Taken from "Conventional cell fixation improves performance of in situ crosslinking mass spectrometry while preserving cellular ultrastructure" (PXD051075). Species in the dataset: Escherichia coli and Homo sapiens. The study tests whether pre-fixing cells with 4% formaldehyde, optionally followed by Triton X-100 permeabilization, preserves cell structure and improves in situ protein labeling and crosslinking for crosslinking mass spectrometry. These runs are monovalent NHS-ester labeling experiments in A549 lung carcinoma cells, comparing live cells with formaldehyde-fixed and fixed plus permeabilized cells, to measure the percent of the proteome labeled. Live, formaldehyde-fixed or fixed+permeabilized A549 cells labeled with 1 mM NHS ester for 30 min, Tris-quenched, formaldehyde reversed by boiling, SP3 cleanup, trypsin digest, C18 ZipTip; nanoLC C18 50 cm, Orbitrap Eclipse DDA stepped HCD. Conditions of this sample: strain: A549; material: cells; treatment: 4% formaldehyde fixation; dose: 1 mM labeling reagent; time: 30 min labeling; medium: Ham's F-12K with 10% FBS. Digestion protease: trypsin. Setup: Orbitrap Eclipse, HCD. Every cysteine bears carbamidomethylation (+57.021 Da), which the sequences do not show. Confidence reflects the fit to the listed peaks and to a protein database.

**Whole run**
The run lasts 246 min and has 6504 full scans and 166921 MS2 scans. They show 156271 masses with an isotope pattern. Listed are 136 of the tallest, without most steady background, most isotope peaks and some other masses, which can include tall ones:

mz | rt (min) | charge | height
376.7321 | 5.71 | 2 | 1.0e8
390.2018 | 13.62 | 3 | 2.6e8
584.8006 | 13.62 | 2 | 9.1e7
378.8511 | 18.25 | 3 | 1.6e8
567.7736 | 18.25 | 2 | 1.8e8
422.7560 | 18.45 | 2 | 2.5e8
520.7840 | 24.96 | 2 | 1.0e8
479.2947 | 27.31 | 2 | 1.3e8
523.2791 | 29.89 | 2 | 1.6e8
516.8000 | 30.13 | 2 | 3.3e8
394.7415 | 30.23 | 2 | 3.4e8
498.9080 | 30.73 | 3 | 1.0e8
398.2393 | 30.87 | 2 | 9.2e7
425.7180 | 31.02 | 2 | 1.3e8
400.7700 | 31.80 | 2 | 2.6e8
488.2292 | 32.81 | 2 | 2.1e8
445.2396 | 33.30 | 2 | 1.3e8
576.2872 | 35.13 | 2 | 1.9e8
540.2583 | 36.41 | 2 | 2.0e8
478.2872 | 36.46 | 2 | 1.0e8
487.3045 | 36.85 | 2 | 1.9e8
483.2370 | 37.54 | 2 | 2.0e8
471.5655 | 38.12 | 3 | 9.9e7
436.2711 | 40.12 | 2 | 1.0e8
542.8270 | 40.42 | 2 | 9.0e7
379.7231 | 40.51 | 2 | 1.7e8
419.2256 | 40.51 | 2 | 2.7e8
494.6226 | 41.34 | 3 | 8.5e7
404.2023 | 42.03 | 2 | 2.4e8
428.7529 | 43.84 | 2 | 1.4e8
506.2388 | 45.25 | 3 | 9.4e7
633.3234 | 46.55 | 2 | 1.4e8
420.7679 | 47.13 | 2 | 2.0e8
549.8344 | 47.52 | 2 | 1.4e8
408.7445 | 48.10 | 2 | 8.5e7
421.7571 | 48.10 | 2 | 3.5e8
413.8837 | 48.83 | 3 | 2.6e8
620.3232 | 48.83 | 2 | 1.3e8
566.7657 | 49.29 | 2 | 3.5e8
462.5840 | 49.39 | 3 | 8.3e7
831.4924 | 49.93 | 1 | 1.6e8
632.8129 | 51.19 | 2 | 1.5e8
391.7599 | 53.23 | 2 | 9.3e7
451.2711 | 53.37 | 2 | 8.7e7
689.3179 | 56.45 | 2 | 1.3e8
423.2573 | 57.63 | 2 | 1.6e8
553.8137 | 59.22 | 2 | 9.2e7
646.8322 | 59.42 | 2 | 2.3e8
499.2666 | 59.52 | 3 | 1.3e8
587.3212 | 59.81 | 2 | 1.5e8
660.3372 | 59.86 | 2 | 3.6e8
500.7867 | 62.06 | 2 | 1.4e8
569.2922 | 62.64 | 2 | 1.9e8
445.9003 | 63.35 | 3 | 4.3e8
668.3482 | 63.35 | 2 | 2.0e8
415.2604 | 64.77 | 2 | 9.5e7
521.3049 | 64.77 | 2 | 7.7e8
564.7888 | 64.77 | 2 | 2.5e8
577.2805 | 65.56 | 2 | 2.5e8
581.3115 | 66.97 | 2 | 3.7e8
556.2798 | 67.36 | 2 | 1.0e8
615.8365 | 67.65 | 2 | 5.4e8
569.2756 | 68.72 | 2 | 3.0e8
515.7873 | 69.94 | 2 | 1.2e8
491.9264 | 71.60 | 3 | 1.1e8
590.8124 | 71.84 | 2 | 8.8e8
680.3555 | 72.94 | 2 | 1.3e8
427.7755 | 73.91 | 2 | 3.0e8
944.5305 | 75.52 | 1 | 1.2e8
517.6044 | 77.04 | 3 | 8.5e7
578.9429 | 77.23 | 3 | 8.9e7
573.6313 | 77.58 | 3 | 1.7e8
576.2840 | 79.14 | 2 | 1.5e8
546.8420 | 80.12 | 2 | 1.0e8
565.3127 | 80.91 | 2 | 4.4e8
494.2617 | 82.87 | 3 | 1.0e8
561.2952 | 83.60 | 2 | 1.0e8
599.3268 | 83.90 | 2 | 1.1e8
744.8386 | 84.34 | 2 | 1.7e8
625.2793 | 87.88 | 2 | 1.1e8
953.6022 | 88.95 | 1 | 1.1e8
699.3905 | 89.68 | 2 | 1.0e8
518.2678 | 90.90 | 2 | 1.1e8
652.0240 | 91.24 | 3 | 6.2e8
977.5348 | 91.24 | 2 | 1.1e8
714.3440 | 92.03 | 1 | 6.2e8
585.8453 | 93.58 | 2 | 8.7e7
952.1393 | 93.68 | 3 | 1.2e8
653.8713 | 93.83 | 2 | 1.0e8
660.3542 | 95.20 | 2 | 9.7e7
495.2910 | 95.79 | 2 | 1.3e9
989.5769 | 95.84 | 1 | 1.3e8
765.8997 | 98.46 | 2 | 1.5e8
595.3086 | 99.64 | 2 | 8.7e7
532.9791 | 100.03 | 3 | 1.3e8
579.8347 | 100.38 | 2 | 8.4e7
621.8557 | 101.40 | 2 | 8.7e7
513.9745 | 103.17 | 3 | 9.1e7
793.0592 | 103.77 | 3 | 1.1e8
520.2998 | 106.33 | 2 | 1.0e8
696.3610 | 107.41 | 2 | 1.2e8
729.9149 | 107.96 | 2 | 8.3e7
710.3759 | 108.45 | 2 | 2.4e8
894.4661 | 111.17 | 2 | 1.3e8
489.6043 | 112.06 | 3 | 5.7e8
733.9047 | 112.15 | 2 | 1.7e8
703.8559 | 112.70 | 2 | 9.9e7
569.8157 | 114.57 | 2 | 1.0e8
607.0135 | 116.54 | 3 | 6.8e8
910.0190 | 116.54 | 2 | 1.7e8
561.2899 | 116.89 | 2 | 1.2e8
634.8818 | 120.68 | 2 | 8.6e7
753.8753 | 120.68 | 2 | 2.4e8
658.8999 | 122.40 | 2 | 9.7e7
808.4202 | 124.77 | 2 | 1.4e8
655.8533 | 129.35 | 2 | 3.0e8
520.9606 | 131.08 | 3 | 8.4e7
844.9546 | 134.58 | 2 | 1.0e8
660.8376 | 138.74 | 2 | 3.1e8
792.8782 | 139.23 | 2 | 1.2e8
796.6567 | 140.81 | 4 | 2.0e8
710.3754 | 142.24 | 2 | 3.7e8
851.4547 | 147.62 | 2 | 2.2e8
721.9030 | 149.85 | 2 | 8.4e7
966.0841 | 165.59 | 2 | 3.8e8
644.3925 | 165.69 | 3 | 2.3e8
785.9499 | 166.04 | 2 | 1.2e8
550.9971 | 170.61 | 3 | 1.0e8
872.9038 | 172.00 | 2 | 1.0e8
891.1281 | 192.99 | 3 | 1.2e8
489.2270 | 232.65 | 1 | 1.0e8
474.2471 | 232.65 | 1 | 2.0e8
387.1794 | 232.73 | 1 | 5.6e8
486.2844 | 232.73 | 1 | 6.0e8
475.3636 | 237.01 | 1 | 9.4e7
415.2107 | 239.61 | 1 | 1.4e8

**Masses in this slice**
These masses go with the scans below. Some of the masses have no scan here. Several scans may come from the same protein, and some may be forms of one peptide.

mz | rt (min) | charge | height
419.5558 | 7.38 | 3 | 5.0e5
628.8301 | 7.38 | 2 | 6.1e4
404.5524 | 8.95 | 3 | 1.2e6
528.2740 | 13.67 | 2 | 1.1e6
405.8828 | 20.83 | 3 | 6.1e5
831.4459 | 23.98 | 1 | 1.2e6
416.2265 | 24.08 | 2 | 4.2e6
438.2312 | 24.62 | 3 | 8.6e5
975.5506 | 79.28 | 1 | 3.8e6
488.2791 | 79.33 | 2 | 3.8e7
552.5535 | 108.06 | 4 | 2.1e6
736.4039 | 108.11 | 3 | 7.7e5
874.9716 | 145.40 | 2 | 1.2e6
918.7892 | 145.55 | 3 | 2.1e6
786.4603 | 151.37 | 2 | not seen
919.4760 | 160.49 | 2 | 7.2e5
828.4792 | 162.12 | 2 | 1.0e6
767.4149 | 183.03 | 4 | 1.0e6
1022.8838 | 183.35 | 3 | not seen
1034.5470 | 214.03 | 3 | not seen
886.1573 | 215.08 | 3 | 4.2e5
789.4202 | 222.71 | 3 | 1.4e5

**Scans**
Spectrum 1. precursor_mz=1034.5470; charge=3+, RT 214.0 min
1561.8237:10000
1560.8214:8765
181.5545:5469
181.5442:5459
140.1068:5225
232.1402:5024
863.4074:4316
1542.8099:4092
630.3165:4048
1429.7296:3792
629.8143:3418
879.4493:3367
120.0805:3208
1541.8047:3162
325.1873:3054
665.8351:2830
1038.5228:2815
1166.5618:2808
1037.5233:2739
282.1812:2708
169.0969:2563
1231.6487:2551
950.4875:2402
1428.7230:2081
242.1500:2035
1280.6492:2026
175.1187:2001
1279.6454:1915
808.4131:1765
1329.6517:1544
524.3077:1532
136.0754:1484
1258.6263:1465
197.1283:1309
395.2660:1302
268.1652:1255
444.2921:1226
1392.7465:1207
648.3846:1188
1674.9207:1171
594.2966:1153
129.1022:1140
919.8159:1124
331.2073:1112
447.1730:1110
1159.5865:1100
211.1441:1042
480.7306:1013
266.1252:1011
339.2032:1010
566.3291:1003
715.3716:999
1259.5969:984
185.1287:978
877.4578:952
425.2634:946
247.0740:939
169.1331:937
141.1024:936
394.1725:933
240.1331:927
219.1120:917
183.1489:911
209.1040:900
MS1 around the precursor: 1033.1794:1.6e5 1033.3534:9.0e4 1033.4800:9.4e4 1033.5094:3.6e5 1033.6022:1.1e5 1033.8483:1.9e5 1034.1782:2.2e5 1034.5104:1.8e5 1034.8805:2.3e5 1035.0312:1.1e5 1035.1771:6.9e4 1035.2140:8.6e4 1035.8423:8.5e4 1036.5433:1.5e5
Matched peaks: 175.1187 -> y1 +R | 232.1402 -> y2 +G | 331.2073 -> y3 +V | 444.2921 -> y4 +L | 648.3846 -> y6 +GF | 808.4131 -> y7 +C | 879.4493 -> y8 +A | 950.4875 -> y9 +A | 1037.5233 -> y10 +S | 1166.5618 -> y11 +E | 1279.6454 -> y12 +L | 1392.7465 -> y13 +L | 1560.8214 -> y15 +PA | 209.1040 -> b2 +AH | 266.1252 -> b3 +G | 863.4074 -> b8 | 480.7306 -> b9 2+ +P | 594.2966 -> b11 2+ +VQ | 1258.6263 -> b12 +A | 629.8143 -> b12 2+ | 1329.6517 -> b13 +A | 1428.7230 -> b14 +V | 1541.8047 -> b15 +I | 1542.8099 -> y15-H2O | 141.1024 -> int. PA-CO | 169.0969 -> int. PA | 169.1331 -> int. PV-CO | 183.1489 -> int. IP-CO | 185.1287 -> int. AL | 197.1283 -> int. PV | 211.1441 -> int. IP | 242.1500 -> int. AAV | 282.1812 -> int. IPA | 325.1873 -> int. PVQ | 395.2660 -> int. IPAL | 524.3077 -> int. PALLE | 566.3291 -> int. PVQAAV | 120.0805 -> immonium F | 136.0754 -> immonium Y | 630.3165 -> b12 2+ isotope | 1038.5228 -> y10 isotope | 1280.6492 -> y12 isotope | 1561.8237 -> y15 isotope
Proposed sequence: AHGISSYFPVQAAVIPALLESAACGFLVGR
Confidence: 99%
From: ATP-dependent RNA helicase DDX51 (DDX51, Q8N8A6)

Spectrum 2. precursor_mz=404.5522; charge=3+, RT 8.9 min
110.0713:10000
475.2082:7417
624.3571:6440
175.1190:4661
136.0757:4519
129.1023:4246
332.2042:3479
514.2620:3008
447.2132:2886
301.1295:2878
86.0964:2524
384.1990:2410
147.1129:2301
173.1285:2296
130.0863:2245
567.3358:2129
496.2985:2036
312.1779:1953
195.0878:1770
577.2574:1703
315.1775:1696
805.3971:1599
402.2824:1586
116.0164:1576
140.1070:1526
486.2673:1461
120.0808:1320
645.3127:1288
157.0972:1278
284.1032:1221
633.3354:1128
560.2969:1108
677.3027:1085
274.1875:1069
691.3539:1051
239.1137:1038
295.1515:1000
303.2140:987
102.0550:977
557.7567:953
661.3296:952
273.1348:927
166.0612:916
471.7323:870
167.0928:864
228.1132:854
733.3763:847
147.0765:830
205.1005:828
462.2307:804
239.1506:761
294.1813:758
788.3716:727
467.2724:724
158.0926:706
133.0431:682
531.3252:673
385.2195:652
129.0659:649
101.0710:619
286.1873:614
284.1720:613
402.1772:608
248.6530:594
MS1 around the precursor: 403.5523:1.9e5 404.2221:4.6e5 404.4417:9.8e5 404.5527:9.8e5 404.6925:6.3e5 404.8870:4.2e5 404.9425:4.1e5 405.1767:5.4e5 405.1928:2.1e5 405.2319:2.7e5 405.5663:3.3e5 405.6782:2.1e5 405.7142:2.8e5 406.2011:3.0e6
Matched peaks: 175.1190 -> y1 +R | 312.1779 -> y2 +H | 496.2985 -> y3 +K[+56.0262] | 248.6530 -> y3 2+ | 567.3358 -> y4 +A | 284.1720 -> y4 2+ | 624.3571 -> y5 +G | 315.1775 -> b3 +RTG | 158.0926 -> b3 2+ | 475.2082 -> b4 +C | 645.3127 -> b6 +IG | 295.1515 -> y2-NH3 | 447.2132 -> a4 | 402.1772 -> int. CIGA | 86.0964 -> immonium L/I | 110.0713 -> immonium H | 133.0431 -> immonium C(cam)
Proposed sequence: RTGCIGAK[+56.0262]HR
Confidence: 90%
From: Large ribosomal subunit protein uL5 (RPL11, P62913)

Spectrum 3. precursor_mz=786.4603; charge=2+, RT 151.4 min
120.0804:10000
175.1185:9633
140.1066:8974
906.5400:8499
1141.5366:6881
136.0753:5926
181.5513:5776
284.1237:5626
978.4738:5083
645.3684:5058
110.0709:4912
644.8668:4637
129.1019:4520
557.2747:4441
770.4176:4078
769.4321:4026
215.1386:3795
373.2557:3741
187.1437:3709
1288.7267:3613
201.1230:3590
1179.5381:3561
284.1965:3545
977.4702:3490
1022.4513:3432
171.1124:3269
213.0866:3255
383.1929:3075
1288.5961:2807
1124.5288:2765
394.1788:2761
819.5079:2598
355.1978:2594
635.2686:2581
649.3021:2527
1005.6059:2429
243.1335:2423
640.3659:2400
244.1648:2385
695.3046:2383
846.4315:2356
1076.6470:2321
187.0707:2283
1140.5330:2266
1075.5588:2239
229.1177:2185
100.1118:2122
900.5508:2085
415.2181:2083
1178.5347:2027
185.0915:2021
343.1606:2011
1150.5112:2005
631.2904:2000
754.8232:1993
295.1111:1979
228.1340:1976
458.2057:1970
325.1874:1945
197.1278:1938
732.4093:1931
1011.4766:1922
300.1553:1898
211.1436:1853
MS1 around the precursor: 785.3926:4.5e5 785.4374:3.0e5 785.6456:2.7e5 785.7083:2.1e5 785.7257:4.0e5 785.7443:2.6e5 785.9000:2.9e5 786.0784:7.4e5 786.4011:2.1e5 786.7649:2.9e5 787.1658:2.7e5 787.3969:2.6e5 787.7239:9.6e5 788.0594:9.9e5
Matched peaks: 175.1185 -> y1 +R | 819.5079 -> y5 | 906.5400 -> y6 +S | 1005.6059 -> y7 +V | 1076.6470 -> y8 +A | 1288.7267 -> y10 +PD | 644.8668 -> y10 2+ | 171.1124 -> b2 +LG | 284.1965 -> b3 +I | 284.1237 -> int. PDA | 383.1929 -> int. GIPD | 136.0753 -> immonium Y | 645.3684 -> y10 2+ isotope
Proposed sequence: LGIPDAVSYIK[+56.0262]K[+56.0262]R
Confidence: 85%
From: E3 UFM1-protein ligase 1 (UFL1, O94874)

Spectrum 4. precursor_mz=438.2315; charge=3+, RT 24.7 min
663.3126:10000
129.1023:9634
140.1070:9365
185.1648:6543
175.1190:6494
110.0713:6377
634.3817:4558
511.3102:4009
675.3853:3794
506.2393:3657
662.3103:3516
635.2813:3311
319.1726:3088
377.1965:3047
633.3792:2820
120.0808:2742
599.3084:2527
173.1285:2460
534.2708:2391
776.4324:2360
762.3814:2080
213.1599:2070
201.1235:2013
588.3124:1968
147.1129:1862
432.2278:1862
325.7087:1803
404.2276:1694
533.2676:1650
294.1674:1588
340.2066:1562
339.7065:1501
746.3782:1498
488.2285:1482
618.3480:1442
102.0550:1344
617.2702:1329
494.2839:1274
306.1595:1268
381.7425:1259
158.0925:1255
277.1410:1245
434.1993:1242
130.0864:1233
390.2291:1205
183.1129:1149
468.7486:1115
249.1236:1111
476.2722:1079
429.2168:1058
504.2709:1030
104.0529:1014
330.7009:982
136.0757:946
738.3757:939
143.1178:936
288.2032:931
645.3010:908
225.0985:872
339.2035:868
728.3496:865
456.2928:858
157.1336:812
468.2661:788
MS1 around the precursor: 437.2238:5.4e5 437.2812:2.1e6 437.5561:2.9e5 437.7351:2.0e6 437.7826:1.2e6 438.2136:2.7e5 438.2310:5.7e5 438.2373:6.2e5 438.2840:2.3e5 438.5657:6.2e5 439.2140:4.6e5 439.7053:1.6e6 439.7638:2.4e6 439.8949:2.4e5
Matched peaks: 175.1190 -> y1 +R | 306.1595 -> y2 +M | 377.1965 -> y3 +A | 506.2393 -> y4 +E | 635.2813 -> y5 +E | 588.3124 -> y9 2+ | 294.1674 -> b2 +HR | 494.2839 -> b4 +IS | 339.7065 -> b5 2+ +K[+56.0262] | 404.2276 -> b6 2+ +E | 468.7486 -> b7 2+ +E | 504.2709 -> b8 2+ +A | 158.0925 -> y1-NH3 | 488.2285 -> y4-H2O | 617.2702 -> y5-H2O | 277.1410 -> b2-NH3 | 390.2291 -> b3-NH3 | 476.2722 -> b4-H2O | 330.7009 -> b5-H2O 2+ | 432.2278 -> parent-H2O 3+ | 102.0550 -> immonium E | 104.0529 -> immonium M | 110.0713 -> immonium H
Proposed sequence: HRISK[+56.0262]EEAMR
Confidence: 90%
From: Large ribosomal subunit protein uL5 (RPL11, P62913)

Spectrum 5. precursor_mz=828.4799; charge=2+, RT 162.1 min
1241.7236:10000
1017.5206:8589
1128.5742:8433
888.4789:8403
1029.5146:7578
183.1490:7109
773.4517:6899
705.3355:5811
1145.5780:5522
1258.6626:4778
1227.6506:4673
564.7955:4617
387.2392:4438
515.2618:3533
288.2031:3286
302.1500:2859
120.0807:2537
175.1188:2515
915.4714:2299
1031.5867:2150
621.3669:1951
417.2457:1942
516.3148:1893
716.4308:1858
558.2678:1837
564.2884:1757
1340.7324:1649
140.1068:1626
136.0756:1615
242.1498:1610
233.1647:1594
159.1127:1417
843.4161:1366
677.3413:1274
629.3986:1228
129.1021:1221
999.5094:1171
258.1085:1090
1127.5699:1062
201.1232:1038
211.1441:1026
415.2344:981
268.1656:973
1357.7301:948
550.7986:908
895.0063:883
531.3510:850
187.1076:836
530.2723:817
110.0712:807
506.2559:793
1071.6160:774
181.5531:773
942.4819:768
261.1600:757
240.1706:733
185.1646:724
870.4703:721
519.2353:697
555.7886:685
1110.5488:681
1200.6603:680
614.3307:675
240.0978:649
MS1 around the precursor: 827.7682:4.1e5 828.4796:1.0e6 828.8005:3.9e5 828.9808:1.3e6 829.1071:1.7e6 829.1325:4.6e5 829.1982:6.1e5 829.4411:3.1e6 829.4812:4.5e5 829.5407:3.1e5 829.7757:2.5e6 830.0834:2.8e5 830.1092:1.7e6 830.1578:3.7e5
Matched peaks: 531.3510 -> y4 | 1031.5867 -> y9 | 1241.7236 -> y11 +PL | 621.3669 -> y11 2+ | 302.1500 -> b3 +FGP | 415.2344 -> b4 +I | 129.1021 -> y1-H2O | 387.2392 -> a4 | 120.0807 -> immonium F
Proposed sequence: FGPIPLGSLGWK[+56.0262]TVK
Confidence: 35%
Other contenders: FGPIPLGSLGWKTVK[+56.0262] (confidence 5%)
The peaks do not settle the modification site.
From: NADH dehydrogenase [ubiquinone] 1 alpha subcomplex subunit 9, mitochondrial (NDUFA9, Q16795), if the peptide is right

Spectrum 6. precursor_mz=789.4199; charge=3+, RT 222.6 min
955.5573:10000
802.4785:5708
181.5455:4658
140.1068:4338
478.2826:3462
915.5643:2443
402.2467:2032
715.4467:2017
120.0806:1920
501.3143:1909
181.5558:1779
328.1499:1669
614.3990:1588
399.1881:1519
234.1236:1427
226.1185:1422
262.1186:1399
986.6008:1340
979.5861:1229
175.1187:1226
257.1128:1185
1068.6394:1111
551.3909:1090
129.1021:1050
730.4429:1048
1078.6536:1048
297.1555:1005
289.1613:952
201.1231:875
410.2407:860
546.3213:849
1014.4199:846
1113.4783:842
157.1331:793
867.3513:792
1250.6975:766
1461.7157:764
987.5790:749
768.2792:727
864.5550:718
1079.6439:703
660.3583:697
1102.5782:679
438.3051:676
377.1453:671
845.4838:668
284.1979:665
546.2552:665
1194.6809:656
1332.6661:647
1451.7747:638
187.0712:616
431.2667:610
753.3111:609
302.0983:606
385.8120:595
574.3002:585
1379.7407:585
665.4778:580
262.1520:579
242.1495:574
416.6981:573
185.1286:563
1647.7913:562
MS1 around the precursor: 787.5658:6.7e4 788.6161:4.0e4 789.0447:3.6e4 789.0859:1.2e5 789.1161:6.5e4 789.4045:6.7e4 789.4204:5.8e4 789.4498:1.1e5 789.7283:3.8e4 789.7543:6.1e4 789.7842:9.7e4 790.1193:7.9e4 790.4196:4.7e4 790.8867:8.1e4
Matched peaks: 546.3213 -> y5 | 730.4429 -> y7 +AI | 955.5573 -> y9 +PQ | 478.2826 -> y9 2+ | 1068.6394 -> y10 +I | 262.1186 -> b2 +NF | 377.1453 -> b3 +D | 768.2792 -> b6 +FED | 867.3513 -> b7 +V | 1014.4199 -> b8 +F | 1113.4783 -> b9 +V | 129.1021 -> y1-H2O | 234.1236 -> a2 | 297.1555 -> int. PQA | 410.2407 -> int. IPQA | 431.2667 -> int. FVK[+56.0262] | 120.0806 -> immonium F
Proposed sequence: NFDFEDVFVK[+56.0262]IPQAIAQLSK picked at isotope +1
Confidence: 90%
From: NADH dehydrogenase [ubiquinone] 1 alpha subcomplex subunit 9, mitochondrial (NDUFA9, Q16795)

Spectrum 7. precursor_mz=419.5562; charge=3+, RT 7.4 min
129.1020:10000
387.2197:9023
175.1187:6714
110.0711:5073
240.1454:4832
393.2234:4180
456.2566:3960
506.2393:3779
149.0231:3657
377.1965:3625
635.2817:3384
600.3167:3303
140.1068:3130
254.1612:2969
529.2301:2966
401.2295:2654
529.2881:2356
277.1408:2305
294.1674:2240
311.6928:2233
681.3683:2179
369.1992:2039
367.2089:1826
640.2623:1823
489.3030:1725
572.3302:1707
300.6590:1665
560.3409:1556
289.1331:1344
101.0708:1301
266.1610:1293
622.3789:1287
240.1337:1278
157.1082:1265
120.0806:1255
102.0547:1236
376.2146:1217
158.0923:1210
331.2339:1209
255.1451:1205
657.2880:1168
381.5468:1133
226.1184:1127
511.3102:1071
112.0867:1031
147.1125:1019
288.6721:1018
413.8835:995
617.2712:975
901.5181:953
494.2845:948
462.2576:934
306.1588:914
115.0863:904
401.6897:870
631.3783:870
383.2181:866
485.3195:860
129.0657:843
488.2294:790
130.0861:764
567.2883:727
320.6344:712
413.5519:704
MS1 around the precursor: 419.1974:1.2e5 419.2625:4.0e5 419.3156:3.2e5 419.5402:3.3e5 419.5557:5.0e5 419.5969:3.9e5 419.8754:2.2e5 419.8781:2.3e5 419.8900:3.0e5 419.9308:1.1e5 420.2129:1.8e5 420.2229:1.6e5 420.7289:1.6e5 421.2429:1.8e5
Against scan 4, this peptide measures about 56.03 Da lighter. The peaks in common include scan 4's b2, b4, y1, y2, y3, y4 and y5. Moved by the same mass, divided by the ion's charge: that scan's b5 2+ to 311.6928, b6 2+ to 376.2146.
Matched peaks: 175.1187 -> y1 +R | 306.1588 -> y2 +M | 377.1965 -> y3 +A | 506.2393 -> y4 +E | 635.2817 -> y5 +E | 294.1674 -> b2 +HR | 494.2845 -> b4 +IS | 622.3789 -> b5 +K | 311.6928 -> b5 2+ | 376.2146 -> b6 2+ +E | 157.1082 -> y1-H2O | 158.0923 -> y1-NH3 | 289.1331 -> y2-NH3 | 488.2294 -> y4-H2O | 617.2712 -> y5-H2O | 277.1408 -> b2-NH3 | 367.2089 -> b6-H2O 2+ | 413.5519 -> parent-H2O 3+ | 413.8835 -> parent-NH3 3+ | 485.3195 -> int. RISK | 102.0547 -> immonium E | 110.0711 -> immonium H | 112.0867 -> immonium R-NH3
Proposed sequence: HRISKEEAMR
Confidence: 99%
From: Large ribosomal subunit protein uL5 (RPL11, P62913)
Looks chimeric with: RPFQAQCGHR (3+), giving 254.1612 -> b2 | 369.1992 -> y3 | 401.2295 -> b3 | 529.2301 -> y4 | 529.2881 -> b4 | 657.2880 -> y5

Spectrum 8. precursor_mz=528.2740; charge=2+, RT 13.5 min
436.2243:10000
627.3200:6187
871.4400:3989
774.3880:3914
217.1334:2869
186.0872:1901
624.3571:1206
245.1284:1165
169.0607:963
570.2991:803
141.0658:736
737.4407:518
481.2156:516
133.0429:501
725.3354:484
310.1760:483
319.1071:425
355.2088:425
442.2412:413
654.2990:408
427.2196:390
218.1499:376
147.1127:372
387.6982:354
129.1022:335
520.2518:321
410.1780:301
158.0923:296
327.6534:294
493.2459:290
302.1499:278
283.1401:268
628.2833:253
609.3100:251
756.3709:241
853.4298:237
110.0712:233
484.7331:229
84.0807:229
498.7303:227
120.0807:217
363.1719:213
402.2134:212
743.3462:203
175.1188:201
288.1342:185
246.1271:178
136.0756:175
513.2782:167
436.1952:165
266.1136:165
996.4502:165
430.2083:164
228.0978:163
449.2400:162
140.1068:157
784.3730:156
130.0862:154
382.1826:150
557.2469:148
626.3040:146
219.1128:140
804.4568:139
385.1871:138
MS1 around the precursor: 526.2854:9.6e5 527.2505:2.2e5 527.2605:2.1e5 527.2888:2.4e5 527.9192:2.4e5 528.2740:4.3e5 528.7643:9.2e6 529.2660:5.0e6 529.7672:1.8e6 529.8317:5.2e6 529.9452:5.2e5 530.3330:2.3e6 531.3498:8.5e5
Matched peaks: 175.1188 -> y1 +R | 624.3571 -> y5 | 737.4407 -> y6 +I | 449.2400 -> y7 2+ +C | 319.1071 -> b3 +TGC | 158.0923 -> y1-NH3 | 141.0658 -> b2-H2O | 110.0712 -> immonium H | 133.0429 -> immonium C(cam)
Proposed sequence: TGCIGAK[+56.0262]HR
Confidence: 35%
From: Large ribosomal subunit protein uL5 (RPL11, P62913), if the peptide is right

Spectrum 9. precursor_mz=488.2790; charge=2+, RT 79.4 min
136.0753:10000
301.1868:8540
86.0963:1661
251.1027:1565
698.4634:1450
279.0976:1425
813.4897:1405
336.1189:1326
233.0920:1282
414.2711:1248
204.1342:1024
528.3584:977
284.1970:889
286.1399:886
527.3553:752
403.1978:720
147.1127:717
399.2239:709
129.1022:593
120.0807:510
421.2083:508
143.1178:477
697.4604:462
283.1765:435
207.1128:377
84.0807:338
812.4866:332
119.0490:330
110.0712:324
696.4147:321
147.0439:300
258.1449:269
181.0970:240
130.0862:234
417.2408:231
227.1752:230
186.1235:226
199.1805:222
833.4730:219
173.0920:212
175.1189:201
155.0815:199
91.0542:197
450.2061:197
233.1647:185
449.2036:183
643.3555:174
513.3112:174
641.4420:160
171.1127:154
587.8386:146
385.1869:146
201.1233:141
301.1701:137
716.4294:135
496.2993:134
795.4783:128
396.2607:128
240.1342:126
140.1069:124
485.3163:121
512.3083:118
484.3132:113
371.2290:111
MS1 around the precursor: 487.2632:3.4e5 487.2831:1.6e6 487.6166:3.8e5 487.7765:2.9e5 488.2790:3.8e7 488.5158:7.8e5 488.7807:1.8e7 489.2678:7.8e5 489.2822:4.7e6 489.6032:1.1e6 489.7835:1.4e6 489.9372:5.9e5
Matched peaks: 147.1127 -> y1 +K | 204.1342 -> y2 +G | 301.1868 -> y3 +P | 414.2711 -> y4 +L | 527.3553 -> y5 +I | 697.4604 -> y7 +GI | 812.4866 -> y8 +D | 279.0976 -> b2 +YD | 336.1189 -> b3 +G | 449.2036 -> b4 +I | 129.1022 -> y1-H2O | 130.0862 -> y1-NH3 | 186.1235 -> y2-H2O | 283.1765 -> y3-H2O | 396.2607 -> y4-H2O | 251.1027 -> a2 | 421.2083 -> a4 | 143.1178 -> int. GI-CO | 155.0815 -> int. PG | 171.1127 -> int. GI | 199.1805 -> int. II-CO | 227.1752 -> int. II | 284.1970 -> int. GII | 286.1399 -> int. DGI | 399.2239 -> int. DGII | 84.0807 -> immonium K-NH3 | 86.0963 -> immonium L/I | 136.0753 -> immonium Y
Proposed sequence: YDGIILPGK
Confidence: 99%
From: Large ribosomal subunit protein uL5 (RPL11, P62913)

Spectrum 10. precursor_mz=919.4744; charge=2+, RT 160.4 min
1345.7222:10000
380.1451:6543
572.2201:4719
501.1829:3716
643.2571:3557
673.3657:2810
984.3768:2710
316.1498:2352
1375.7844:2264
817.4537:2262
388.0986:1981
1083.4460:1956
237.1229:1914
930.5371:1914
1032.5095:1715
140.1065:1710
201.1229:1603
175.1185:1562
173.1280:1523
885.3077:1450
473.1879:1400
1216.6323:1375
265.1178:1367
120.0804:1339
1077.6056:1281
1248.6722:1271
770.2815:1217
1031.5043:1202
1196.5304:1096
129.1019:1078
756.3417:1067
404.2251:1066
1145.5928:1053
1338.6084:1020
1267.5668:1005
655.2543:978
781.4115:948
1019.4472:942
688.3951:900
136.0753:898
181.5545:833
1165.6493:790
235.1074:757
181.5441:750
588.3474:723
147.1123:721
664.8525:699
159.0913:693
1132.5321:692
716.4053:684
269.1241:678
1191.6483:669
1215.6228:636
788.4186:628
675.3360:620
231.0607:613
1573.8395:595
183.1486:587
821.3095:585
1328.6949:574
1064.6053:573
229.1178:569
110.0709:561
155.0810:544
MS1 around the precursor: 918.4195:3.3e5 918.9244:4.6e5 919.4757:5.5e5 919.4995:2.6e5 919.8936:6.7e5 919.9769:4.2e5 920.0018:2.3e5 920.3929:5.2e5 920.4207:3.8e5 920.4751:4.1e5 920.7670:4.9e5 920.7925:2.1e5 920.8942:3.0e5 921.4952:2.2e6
Matched peaks: 175.1185 -> y1 +R | 404.2251 -> y3 +TQ | 588.3474 -> y5 +AL | 716.4053 -> y6 +Q | 817.4537 -> y7 +T | 930.5371 -> y8 +L | 1077.6056 -> y9 +F | 1191.6483 -> y10 +N | 1248.6722 -> y11 +G | 1345.7222 -> y12 +P | 673.3657 -> y12 2+ | 1573.8395 -> y14 +DL | 265.1178 -> b2 +TY | 380.1451 -> b3 +D | 1328.6949 -> y12-NH3 | 664.8525 -> y12-NH3 2+ | 237.1229 -> a2 | 269.1241 -> int. PGN | 120.0804 -> immonium F | 136.0753 -> immonium Y
Proposed sequence: TYDLPGNFLTQALTQR
Confidence: 99%
From: E3 UFM1-protein ligase 1 (UFL1, O94874)
Looks chimeric with: M[+15.9949]TDQEAIQDLWQWR (2+), giving 675.3360 -> y4 | 788.4186 -> y5 | 1031.5043 -> y7 | 1215.6228 -> y9

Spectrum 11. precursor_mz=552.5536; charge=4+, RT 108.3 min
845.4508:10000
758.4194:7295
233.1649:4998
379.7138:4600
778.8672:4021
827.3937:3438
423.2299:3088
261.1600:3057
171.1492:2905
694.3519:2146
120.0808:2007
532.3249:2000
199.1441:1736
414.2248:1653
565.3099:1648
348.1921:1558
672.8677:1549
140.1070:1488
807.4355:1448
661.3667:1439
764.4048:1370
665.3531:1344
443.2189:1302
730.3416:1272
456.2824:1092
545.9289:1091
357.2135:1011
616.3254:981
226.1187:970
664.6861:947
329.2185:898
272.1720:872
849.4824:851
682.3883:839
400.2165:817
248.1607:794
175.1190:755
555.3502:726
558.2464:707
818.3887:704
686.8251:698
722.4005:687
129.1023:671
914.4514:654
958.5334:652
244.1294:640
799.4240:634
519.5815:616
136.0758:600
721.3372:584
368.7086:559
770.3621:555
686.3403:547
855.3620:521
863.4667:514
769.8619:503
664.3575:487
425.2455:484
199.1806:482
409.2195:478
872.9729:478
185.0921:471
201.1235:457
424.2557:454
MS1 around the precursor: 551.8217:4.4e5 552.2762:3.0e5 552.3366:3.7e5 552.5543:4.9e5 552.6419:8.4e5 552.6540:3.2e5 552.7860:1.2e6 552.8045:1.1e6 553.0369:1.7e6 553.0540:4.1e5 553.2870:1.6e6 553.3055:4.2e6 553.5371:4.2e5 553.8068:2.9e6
Matched peaks: 248.1607 -> y2 +TK | 616.3254 -> y10 2+ | 672.8677 -> y11 2+ +I | 722.4005 -> y12 2+ +V | 199.1441 -> b2 +VV | 764.4048 -> b7 | 863.4667 -> b8 +V | 129.1023 -> y1-H2O | 664.3575 -> y11-NH3 2+ | 171.1492 -> a2 | 400.2165 -> int. SNVV
Proposed sequence: VVQHSNVVINLIGRDWETK
Confidence: 90%
From: NADH dehydrogenase [ubiquinone] 1 alpha subcomplex subunit 9, mitochondrial (NDUFA9, Q16795)
Looks chimeric with: FLSPEFIPR (2+), giving 175.1190 -> y1 | 261.1600 -> b2 | 272.1720 -> y2 | 348.1921 -> b3 | 532.3249 -> y4 | 661.3667 -> y5 | 758.4194 -> y6 | 845.4508 -> y7 | 958.5334 -> y8

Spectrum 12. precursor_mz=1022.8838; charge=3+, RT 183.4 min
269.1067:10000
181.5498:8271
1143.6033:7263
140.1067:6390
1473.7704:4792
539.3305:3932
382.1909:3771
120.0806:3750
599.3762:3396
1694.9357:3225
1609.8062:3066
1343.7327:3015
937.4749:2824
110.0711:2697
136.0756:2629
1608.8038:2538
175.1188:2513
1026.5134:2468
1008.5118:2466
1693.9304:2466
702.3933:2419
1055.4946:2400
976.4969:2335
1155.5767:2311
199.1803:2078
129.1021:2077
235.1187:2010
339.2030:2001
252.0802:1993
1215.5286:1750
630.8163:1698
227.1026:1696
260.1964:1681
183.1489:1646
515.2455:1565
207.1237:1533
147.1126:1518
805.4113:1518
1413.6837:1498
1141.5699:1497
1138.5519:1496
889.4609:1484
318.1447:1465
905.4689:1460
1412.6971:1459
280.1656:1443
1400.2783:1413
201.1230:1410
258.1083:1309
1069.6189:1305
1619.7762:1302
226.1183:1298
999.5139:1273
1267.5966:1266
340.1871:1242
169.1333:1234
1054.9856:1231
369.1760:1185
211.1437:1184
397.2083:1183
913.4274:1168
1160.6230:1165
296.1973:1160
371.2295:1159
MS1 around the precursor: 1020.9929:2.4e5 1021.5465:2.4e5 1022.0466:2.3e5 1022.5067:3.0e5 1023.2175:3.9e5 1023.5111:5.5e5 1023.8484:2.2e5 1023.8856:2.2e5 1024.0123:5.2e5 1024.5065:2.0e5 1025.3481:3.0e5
Matched peaks: 147.1126 -> y1 +K | 260.1964 -> y2 +L | 599.3762 -> y5 +PLE | 1069.6189 -> y10 | 1693.9304 -> y16 | 269.1067 -> b2 +MH | 382.1909 -> b3 +I | 913.4274 -> b7 | 1026.5134 -> b8 +L | 630.8163 -> b10 2+ +PH | 999.5139 -> b17 2+ | 129.1021 -> y1-H2O | 371.2295 -> y3-H2O | 1008.5118 -> b8-H2O | 340.1871 -> int. PLE | 397.2083 -> int. PGLE | 110.0711 -> immonium H | 1694.9357 -> y16 isotope
Proposed sequence: MHITDMK[+56.0262]LPHLPGLEDLGIQATPLELK
Confidence: 35%
From: NADH dehydrogenase [ubiquinone] 1 alpha subcomplex subunit 9, mitochondrial (NDUFA9, Q16795), if the peptide is right

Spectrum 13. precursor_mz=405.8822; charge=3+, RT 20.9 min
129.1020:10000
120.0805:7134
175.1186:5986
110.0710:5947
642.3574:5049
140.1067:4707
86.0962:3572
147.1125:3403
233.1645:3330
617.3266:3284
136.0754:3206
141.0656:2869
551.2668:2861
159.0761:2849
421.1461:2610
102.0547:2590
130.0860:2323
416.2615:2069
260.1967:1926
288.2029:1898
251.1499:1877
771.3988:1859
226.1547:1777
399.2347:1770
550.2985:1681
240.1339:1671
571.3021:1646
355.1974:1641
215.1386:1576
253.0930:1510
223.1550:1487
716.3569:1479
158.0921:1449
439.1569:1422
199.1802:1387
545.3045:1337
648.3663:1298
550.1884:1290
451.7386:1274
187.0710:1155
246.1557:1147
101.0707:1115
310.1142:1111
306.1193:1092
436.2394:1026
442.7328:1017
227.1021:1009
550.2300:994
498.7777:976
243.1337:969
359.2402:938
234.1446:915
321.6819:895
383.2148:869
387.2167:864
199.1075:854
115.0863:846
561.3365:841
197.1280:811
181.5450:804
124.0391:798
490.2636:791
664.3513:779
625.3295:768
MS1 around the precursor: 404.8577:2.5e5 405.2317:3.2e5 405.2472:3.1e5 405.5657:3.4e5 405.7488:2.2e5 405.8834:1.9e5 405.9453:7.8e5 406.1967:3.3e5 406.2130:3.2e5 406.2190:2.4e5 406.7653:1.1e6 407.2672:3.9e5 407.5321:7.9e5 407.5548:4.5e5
Matched peaks: 175.1186 -> y1 +R | 246.1557 -> y2 +A | 359.2402 -> y3 +I | 617.3266 -> y5 +EE | 387.2167 -> y6 2+ +R | 451.7386 -> y7 2+ +E | 158.0921 -> y1-NH3 | 442.7328 -> y7-H2O 2+ | 102.0547 -> a1 | 86.0962 -> immonium L/I
Proposed sequence: EK[+56.0262]EREEIAR
Confidence: 90%
From: Nuclear receptor coactivator 5 (NCOA5, Q9HCD5)

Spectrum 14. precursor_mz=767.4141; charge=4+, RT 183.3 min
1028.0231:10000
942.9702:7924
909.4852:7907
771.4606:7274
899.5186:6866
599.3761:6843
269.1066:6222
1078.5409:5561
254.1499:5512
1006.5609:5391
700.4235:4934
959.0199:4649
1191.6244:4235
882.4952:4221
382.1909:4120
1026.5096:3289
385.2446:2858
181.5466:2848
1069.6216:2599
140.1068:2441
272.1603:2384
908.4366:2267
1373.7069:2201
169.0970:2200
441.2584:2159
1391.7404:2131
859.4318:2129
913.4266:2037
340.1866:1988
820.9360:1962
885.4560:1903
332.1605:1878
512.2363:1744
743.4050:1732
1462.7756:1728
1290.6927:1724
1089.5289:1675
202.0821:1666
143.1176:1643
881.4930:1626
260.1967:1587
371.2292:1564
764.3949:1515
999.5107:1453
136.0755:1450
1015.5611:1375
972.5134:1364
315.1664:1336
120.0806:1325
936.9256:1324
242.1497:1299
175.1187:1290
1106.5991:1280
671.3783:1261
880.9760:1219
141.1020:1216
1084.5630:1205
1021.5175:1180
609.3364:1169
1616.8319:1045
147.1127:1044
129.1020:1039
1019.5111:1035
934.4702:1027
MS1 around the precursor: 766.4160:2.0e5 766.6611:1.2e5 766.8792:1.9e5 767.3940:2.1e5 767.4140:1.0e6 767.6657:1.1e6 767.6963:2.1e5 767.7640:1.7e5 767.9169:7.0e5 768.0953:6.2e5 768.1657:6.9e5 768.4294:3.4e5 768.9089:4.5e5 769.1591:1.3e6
Matched peaks: 147.1127 -> y1 +K | 260.1967 -> y2 +L | 599.3761 -> y5 +PLE | 700.4235 -> y6 +T | 771.4606 -> y7 +A | 899.5186 -> y8 +Q | 1069.6216 -> y10 +GI | 269.1066 -> b2 +MH | 382.1909 -> b3 +I | 913.4266 -> b7 | 1026.5096 -> b8 +L | 1373.7069 -> b11 +PHL | 764.3949 -> b13 2+ +PG | 820.9360 -> b14 2+ +L | 885.4560 -> b15 2+ +E | 942.9702 -> b16 2+ +D | 999.5107 -> b17 2+ +L | 1028.0231 -> b18 2+ +G | 1084.5630 -> b19 2+ +I | 129.1020 -> y1-H2O | 371.2292 -> y3-H2O | 882.4952 -> y8-NH3 | 441.2584 -> y8-H2O 2+ | 1019.5111 -> b18-NH3 2+ | 242.1497 -> int. IQ | 340.1866 -> int. PLE | 512.2363 -> int. PGLED
Proposed sequence: MHITDMK[+56.0262]LPHLPGLEDLGIQATPLELK
Confidence: 85%
From: NADH dehydrogenase [ubiquinone] 1 alpha subcomplex subunit 9, mitochondrial (NDUFA9, Q16795)

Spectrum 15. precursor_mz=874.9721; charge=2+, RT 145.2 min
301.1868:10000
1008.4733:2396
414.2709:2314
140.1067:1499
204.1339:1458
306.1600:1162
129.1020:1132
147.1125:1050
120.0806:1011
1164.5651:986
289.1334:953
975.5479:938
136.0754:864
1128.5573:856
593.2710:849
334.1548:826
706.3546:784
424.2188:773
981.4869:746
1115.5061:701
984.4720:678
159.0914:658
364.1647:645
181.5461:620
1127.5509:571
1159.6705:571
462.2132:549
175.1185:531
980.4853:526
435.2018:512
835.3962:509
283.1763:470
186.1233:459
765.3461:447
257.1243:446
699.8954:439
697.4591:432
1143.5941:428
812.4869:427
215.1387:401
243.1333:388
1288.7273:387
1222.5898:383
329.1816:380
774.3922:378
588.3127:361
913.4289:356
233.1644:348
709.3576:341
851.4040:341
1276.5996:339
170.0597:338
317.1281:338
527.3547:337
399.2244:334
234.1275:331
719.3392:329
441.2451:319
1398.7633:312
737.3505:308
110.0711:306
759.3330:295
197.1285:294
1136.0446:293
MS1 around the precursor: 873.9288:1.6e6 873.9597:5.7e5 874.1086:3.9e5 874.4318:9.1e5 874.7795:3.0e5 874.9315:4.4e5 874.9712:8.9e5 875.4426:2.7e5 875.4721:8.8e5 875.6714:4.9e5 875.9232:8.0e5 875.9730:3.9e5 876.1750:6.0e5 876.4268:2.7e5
Compared with scan 9, this peptide measures about 773.39 Da heavier. Recurring here: scan 9's y1, y2, y3, y4, y5, y7 and y8. Shifted by that mass: scan 9's b4 to 1222.5898 (b9 here).
Matched peaks: 147.1125 -> y1 +K | 204.1339 -> y2 +G | 301.1868 -> y3 +P | 414.2709 -> y4 +L | 527.3547 -> y5 +I | 697.4591 -> y7 +GI | 812.4869 -> y8 +D | 975.5479 -> y9 +Y | 1159.6705 -> y10 +K[+56.0262] | 334.1548 -> b2 +WF | 462.2132 -> b3 +Q | 774.3922 -> b5 +QK[+56.0262] | 1222.5898 -> b9 | 129.1020 -> y1-H2O | 186.1233 -> y2-H2O | 283.1763 -> y3-H2O | 1398.7633 -> y12-NH3 | 306.1600 -> a2 | 257.1243 -> int. QQ | 399.2244 -> int. DGII | 441.2451 -> int. QQK[+56.0262] | 588.3127 -> int. FQQK[+56.0262] | 120.0806 -> immonium F | 136.0754 -> immonium Y | 159.0914 -> immonium W
Proposed sequence: WFQQK[+56.0262]YDGIILPGK
Confidence: 90%
From: Large ribosomal subunit protein uL5 (RPL11, P62913)

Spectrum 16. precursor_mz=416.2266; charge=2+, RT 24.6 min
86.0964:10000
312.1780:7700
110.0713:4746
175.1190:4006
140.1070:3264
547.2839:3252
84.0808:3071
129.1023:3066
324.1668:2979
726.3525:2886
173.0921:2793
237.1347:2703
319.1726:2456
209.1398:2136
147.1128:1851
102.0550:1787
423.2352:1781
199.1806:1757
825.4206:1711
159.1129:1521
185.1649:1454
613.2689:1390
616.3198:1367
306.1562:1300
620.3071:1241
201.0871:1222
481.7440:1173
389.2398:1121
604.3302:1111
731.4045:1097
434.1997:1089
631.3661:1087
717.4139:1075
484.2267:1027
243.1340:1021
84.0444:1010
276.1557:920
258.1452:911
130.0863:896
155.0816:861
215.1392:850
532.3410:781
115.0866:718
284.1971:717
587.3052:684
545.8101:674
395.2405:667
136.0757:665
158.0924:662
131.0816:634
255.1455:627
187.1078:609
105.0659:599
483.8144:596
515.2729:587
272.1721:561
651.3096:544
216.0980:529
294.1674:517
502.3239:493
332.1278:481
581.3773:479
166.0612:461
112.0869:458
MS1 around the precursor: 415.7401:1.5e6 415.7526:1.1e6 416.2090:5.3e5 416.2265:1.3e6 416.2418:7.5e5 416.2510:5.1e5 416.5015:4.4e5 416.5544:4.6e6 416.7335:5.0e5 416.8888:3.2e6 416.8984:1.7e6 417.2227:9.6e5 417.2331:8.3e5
Matched peaks: 147.1128 -> y1 +K | 276.1557 -> y2 +E | 389.2398 -> y3 +L | 502.3239 -> y4 +I | 631.3661 -> y5 +E | 201.0871 -> b2 +AE | 129.1023 -> y1-H2O | 130.0863 -> y1-NH3 | 258.1452 -> y2-H2O | 173.0921 -> a2 | 84.0444 -> immonium E-H2O | 84.0808 -> immonium K-NH3 | 86.0964 -> immonium L/I | 102.0550 -> immonium E
Proposed sequence: AEEILEK
Confidence: 98%
From: Large ribosomal subunit protein uL5 (RPL11, P62913) (or a close relative)

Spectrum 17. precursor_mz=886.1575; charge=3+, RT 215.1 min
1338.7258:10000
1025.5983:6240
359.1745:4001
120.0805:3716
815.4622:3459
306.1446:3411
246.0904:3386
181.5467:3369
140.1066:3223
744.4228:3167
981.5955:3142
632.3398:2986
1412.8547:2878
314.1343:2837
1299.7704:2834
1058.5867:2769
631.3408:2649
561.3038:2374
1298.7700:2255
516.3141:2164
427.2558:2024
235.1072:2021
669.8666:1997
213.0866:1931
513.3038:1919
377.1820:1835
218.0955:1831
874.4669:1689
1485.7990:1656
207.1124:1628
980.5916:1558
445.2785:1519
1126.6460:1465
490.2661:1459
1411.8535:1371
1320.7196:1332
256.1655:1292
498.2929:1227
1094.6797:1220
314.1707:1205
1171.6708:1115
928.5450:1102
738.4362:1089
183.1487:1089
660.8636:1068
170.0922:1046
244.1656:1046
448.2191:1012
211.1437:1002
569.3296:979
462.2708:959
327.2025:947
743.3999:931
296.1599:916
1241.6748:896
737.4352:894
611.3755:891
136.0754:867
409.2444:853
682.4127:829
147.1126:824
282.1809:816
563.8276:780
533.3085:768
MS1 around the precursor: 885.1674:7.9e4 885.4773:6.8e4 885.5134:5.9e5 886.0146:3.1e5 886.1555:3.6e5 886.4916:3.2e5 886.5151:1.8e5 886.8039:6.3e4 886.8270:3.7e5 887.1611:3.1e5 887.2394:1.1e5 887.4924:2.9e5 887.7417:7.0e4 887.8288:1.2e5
Matched peaks: 1025.5983 -> y8 | 513.3038 -> y8 2+ | 1126.6460 -> y9 +T | 563.8276 -> y9 2+ | 1485.7990 -> y12 +PYV | 743.3999 -> y12 2+ | 1058.5867 -> y18 2+ | 314.1707 -> b3 +DVV | 1171.6708 -> b11 | 1241.6748 -> b22 2+ | 296.1599 -> b3-H2O | 738.4362 -> b7-NH3 | 136.0754 -> immonium Y
Proposed sequence: DVVVKTIISSEPYVTSLLKM[+15.9949]YVR
Confidence: 90%
From: Tubulin monoglutamylase TTLL4 (TTLL4, Q14679)

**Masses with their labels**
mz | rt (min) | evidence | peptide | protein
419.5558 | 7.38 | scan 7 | HRISKEEAMR | RPL11
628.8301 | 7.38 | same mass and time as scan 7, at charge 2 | HRISKEEAMR | RPL11
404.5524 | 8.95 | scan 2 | RTGCIGAK[+56.0262]HR | RPL11
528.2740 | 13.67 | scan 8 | TGCIGAK[+56.0262]HR (only a guess) | RPL11, if the peptide is right
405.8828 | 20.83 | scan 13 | EK[+56.0262]EREEIAR | NCOA5
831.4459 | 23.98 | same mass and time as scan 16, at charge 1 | AEEILEK | RPL11 (or a close relative)
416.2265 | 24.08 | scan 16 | AEEILEK | RPL11 (or a close relative)
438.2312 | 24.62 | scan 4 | HRISK[+56.0262]EEAMR | RPL11
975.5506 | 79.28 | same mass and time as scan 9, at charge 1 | YDGIILPGK | RPL11
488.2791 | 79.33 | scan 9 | YDGIILPGK | RPL11
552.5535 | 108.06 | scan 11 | VVQHSNVVINLIGRDWETK | NDUFA9
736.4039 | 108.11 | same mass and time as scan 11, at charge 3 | VVQHSNVVINLIGRDWETK | NDUFA9
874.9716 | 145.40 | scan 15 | WFQQK[+56.0262]YDGIILPGK | RPL11
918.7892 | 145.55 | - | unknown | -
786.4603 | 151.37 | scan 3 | LGIPDAVSYIK[+56.0262]K[+56.0262]R | UFL1
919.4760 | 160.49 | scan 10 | TYDLPGNFLTQALTQR | UFL1
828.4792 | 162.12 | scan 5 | FGPIPLGSLGWK[+56.0262]TVK (only a guess) | NDUFA9, if the peptide is right
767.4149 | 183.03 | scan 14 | MHITDMK[+56.0262]LPHLPGLEDLGIQATPLELK | NDUFA9
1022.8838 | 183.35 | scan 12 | MHITDMK[+56.0262]LPHLPGLEDLGIQATPLELK (only a guess) | NDUFA9, if the peptide is right
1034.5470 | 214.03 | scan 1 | AHGISSYFPVQAAVIPALLESAACGFLVGR | DDX51
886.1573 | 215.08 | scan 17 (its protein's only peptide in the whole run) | DVVVKTIISSEPYVTSLLKM[+15.9949]YVR | TTLL4 (rests on one peptide)
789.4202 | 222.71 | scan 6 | NFDFEDVFVK[+56.0262]IPQAIAQLSK picked at isotope +1 | NDUFA9

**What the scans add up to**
- Scans 2, 4, 7, 9, 15 and 16: 5 peptides of Large ribosomal subunit protein uL5 (RPL11, P62913). These scans cover residues 79-85 and 147-178 of its 178 residues. 1 of the peptides could also come from a close relative. Scan 8 may belong here too.
- Scans 3 and 10: 2 peptides of E3 UFM1-protein ligase 1 (UFL1, O94874). These scans cover residues 145-160 and 275-287 of its 794 residues.
- Scans 6, 11 and 14: 3 peptides of NADH dehydrogenase [ubiquinone] 1 alpha subcomplex subunit 9, mitochondrial (NDUFA9, Q16795). These scans cover residues 119-157 and 322-348 of its 377 residues. Scans 5 and 12 may belong here too.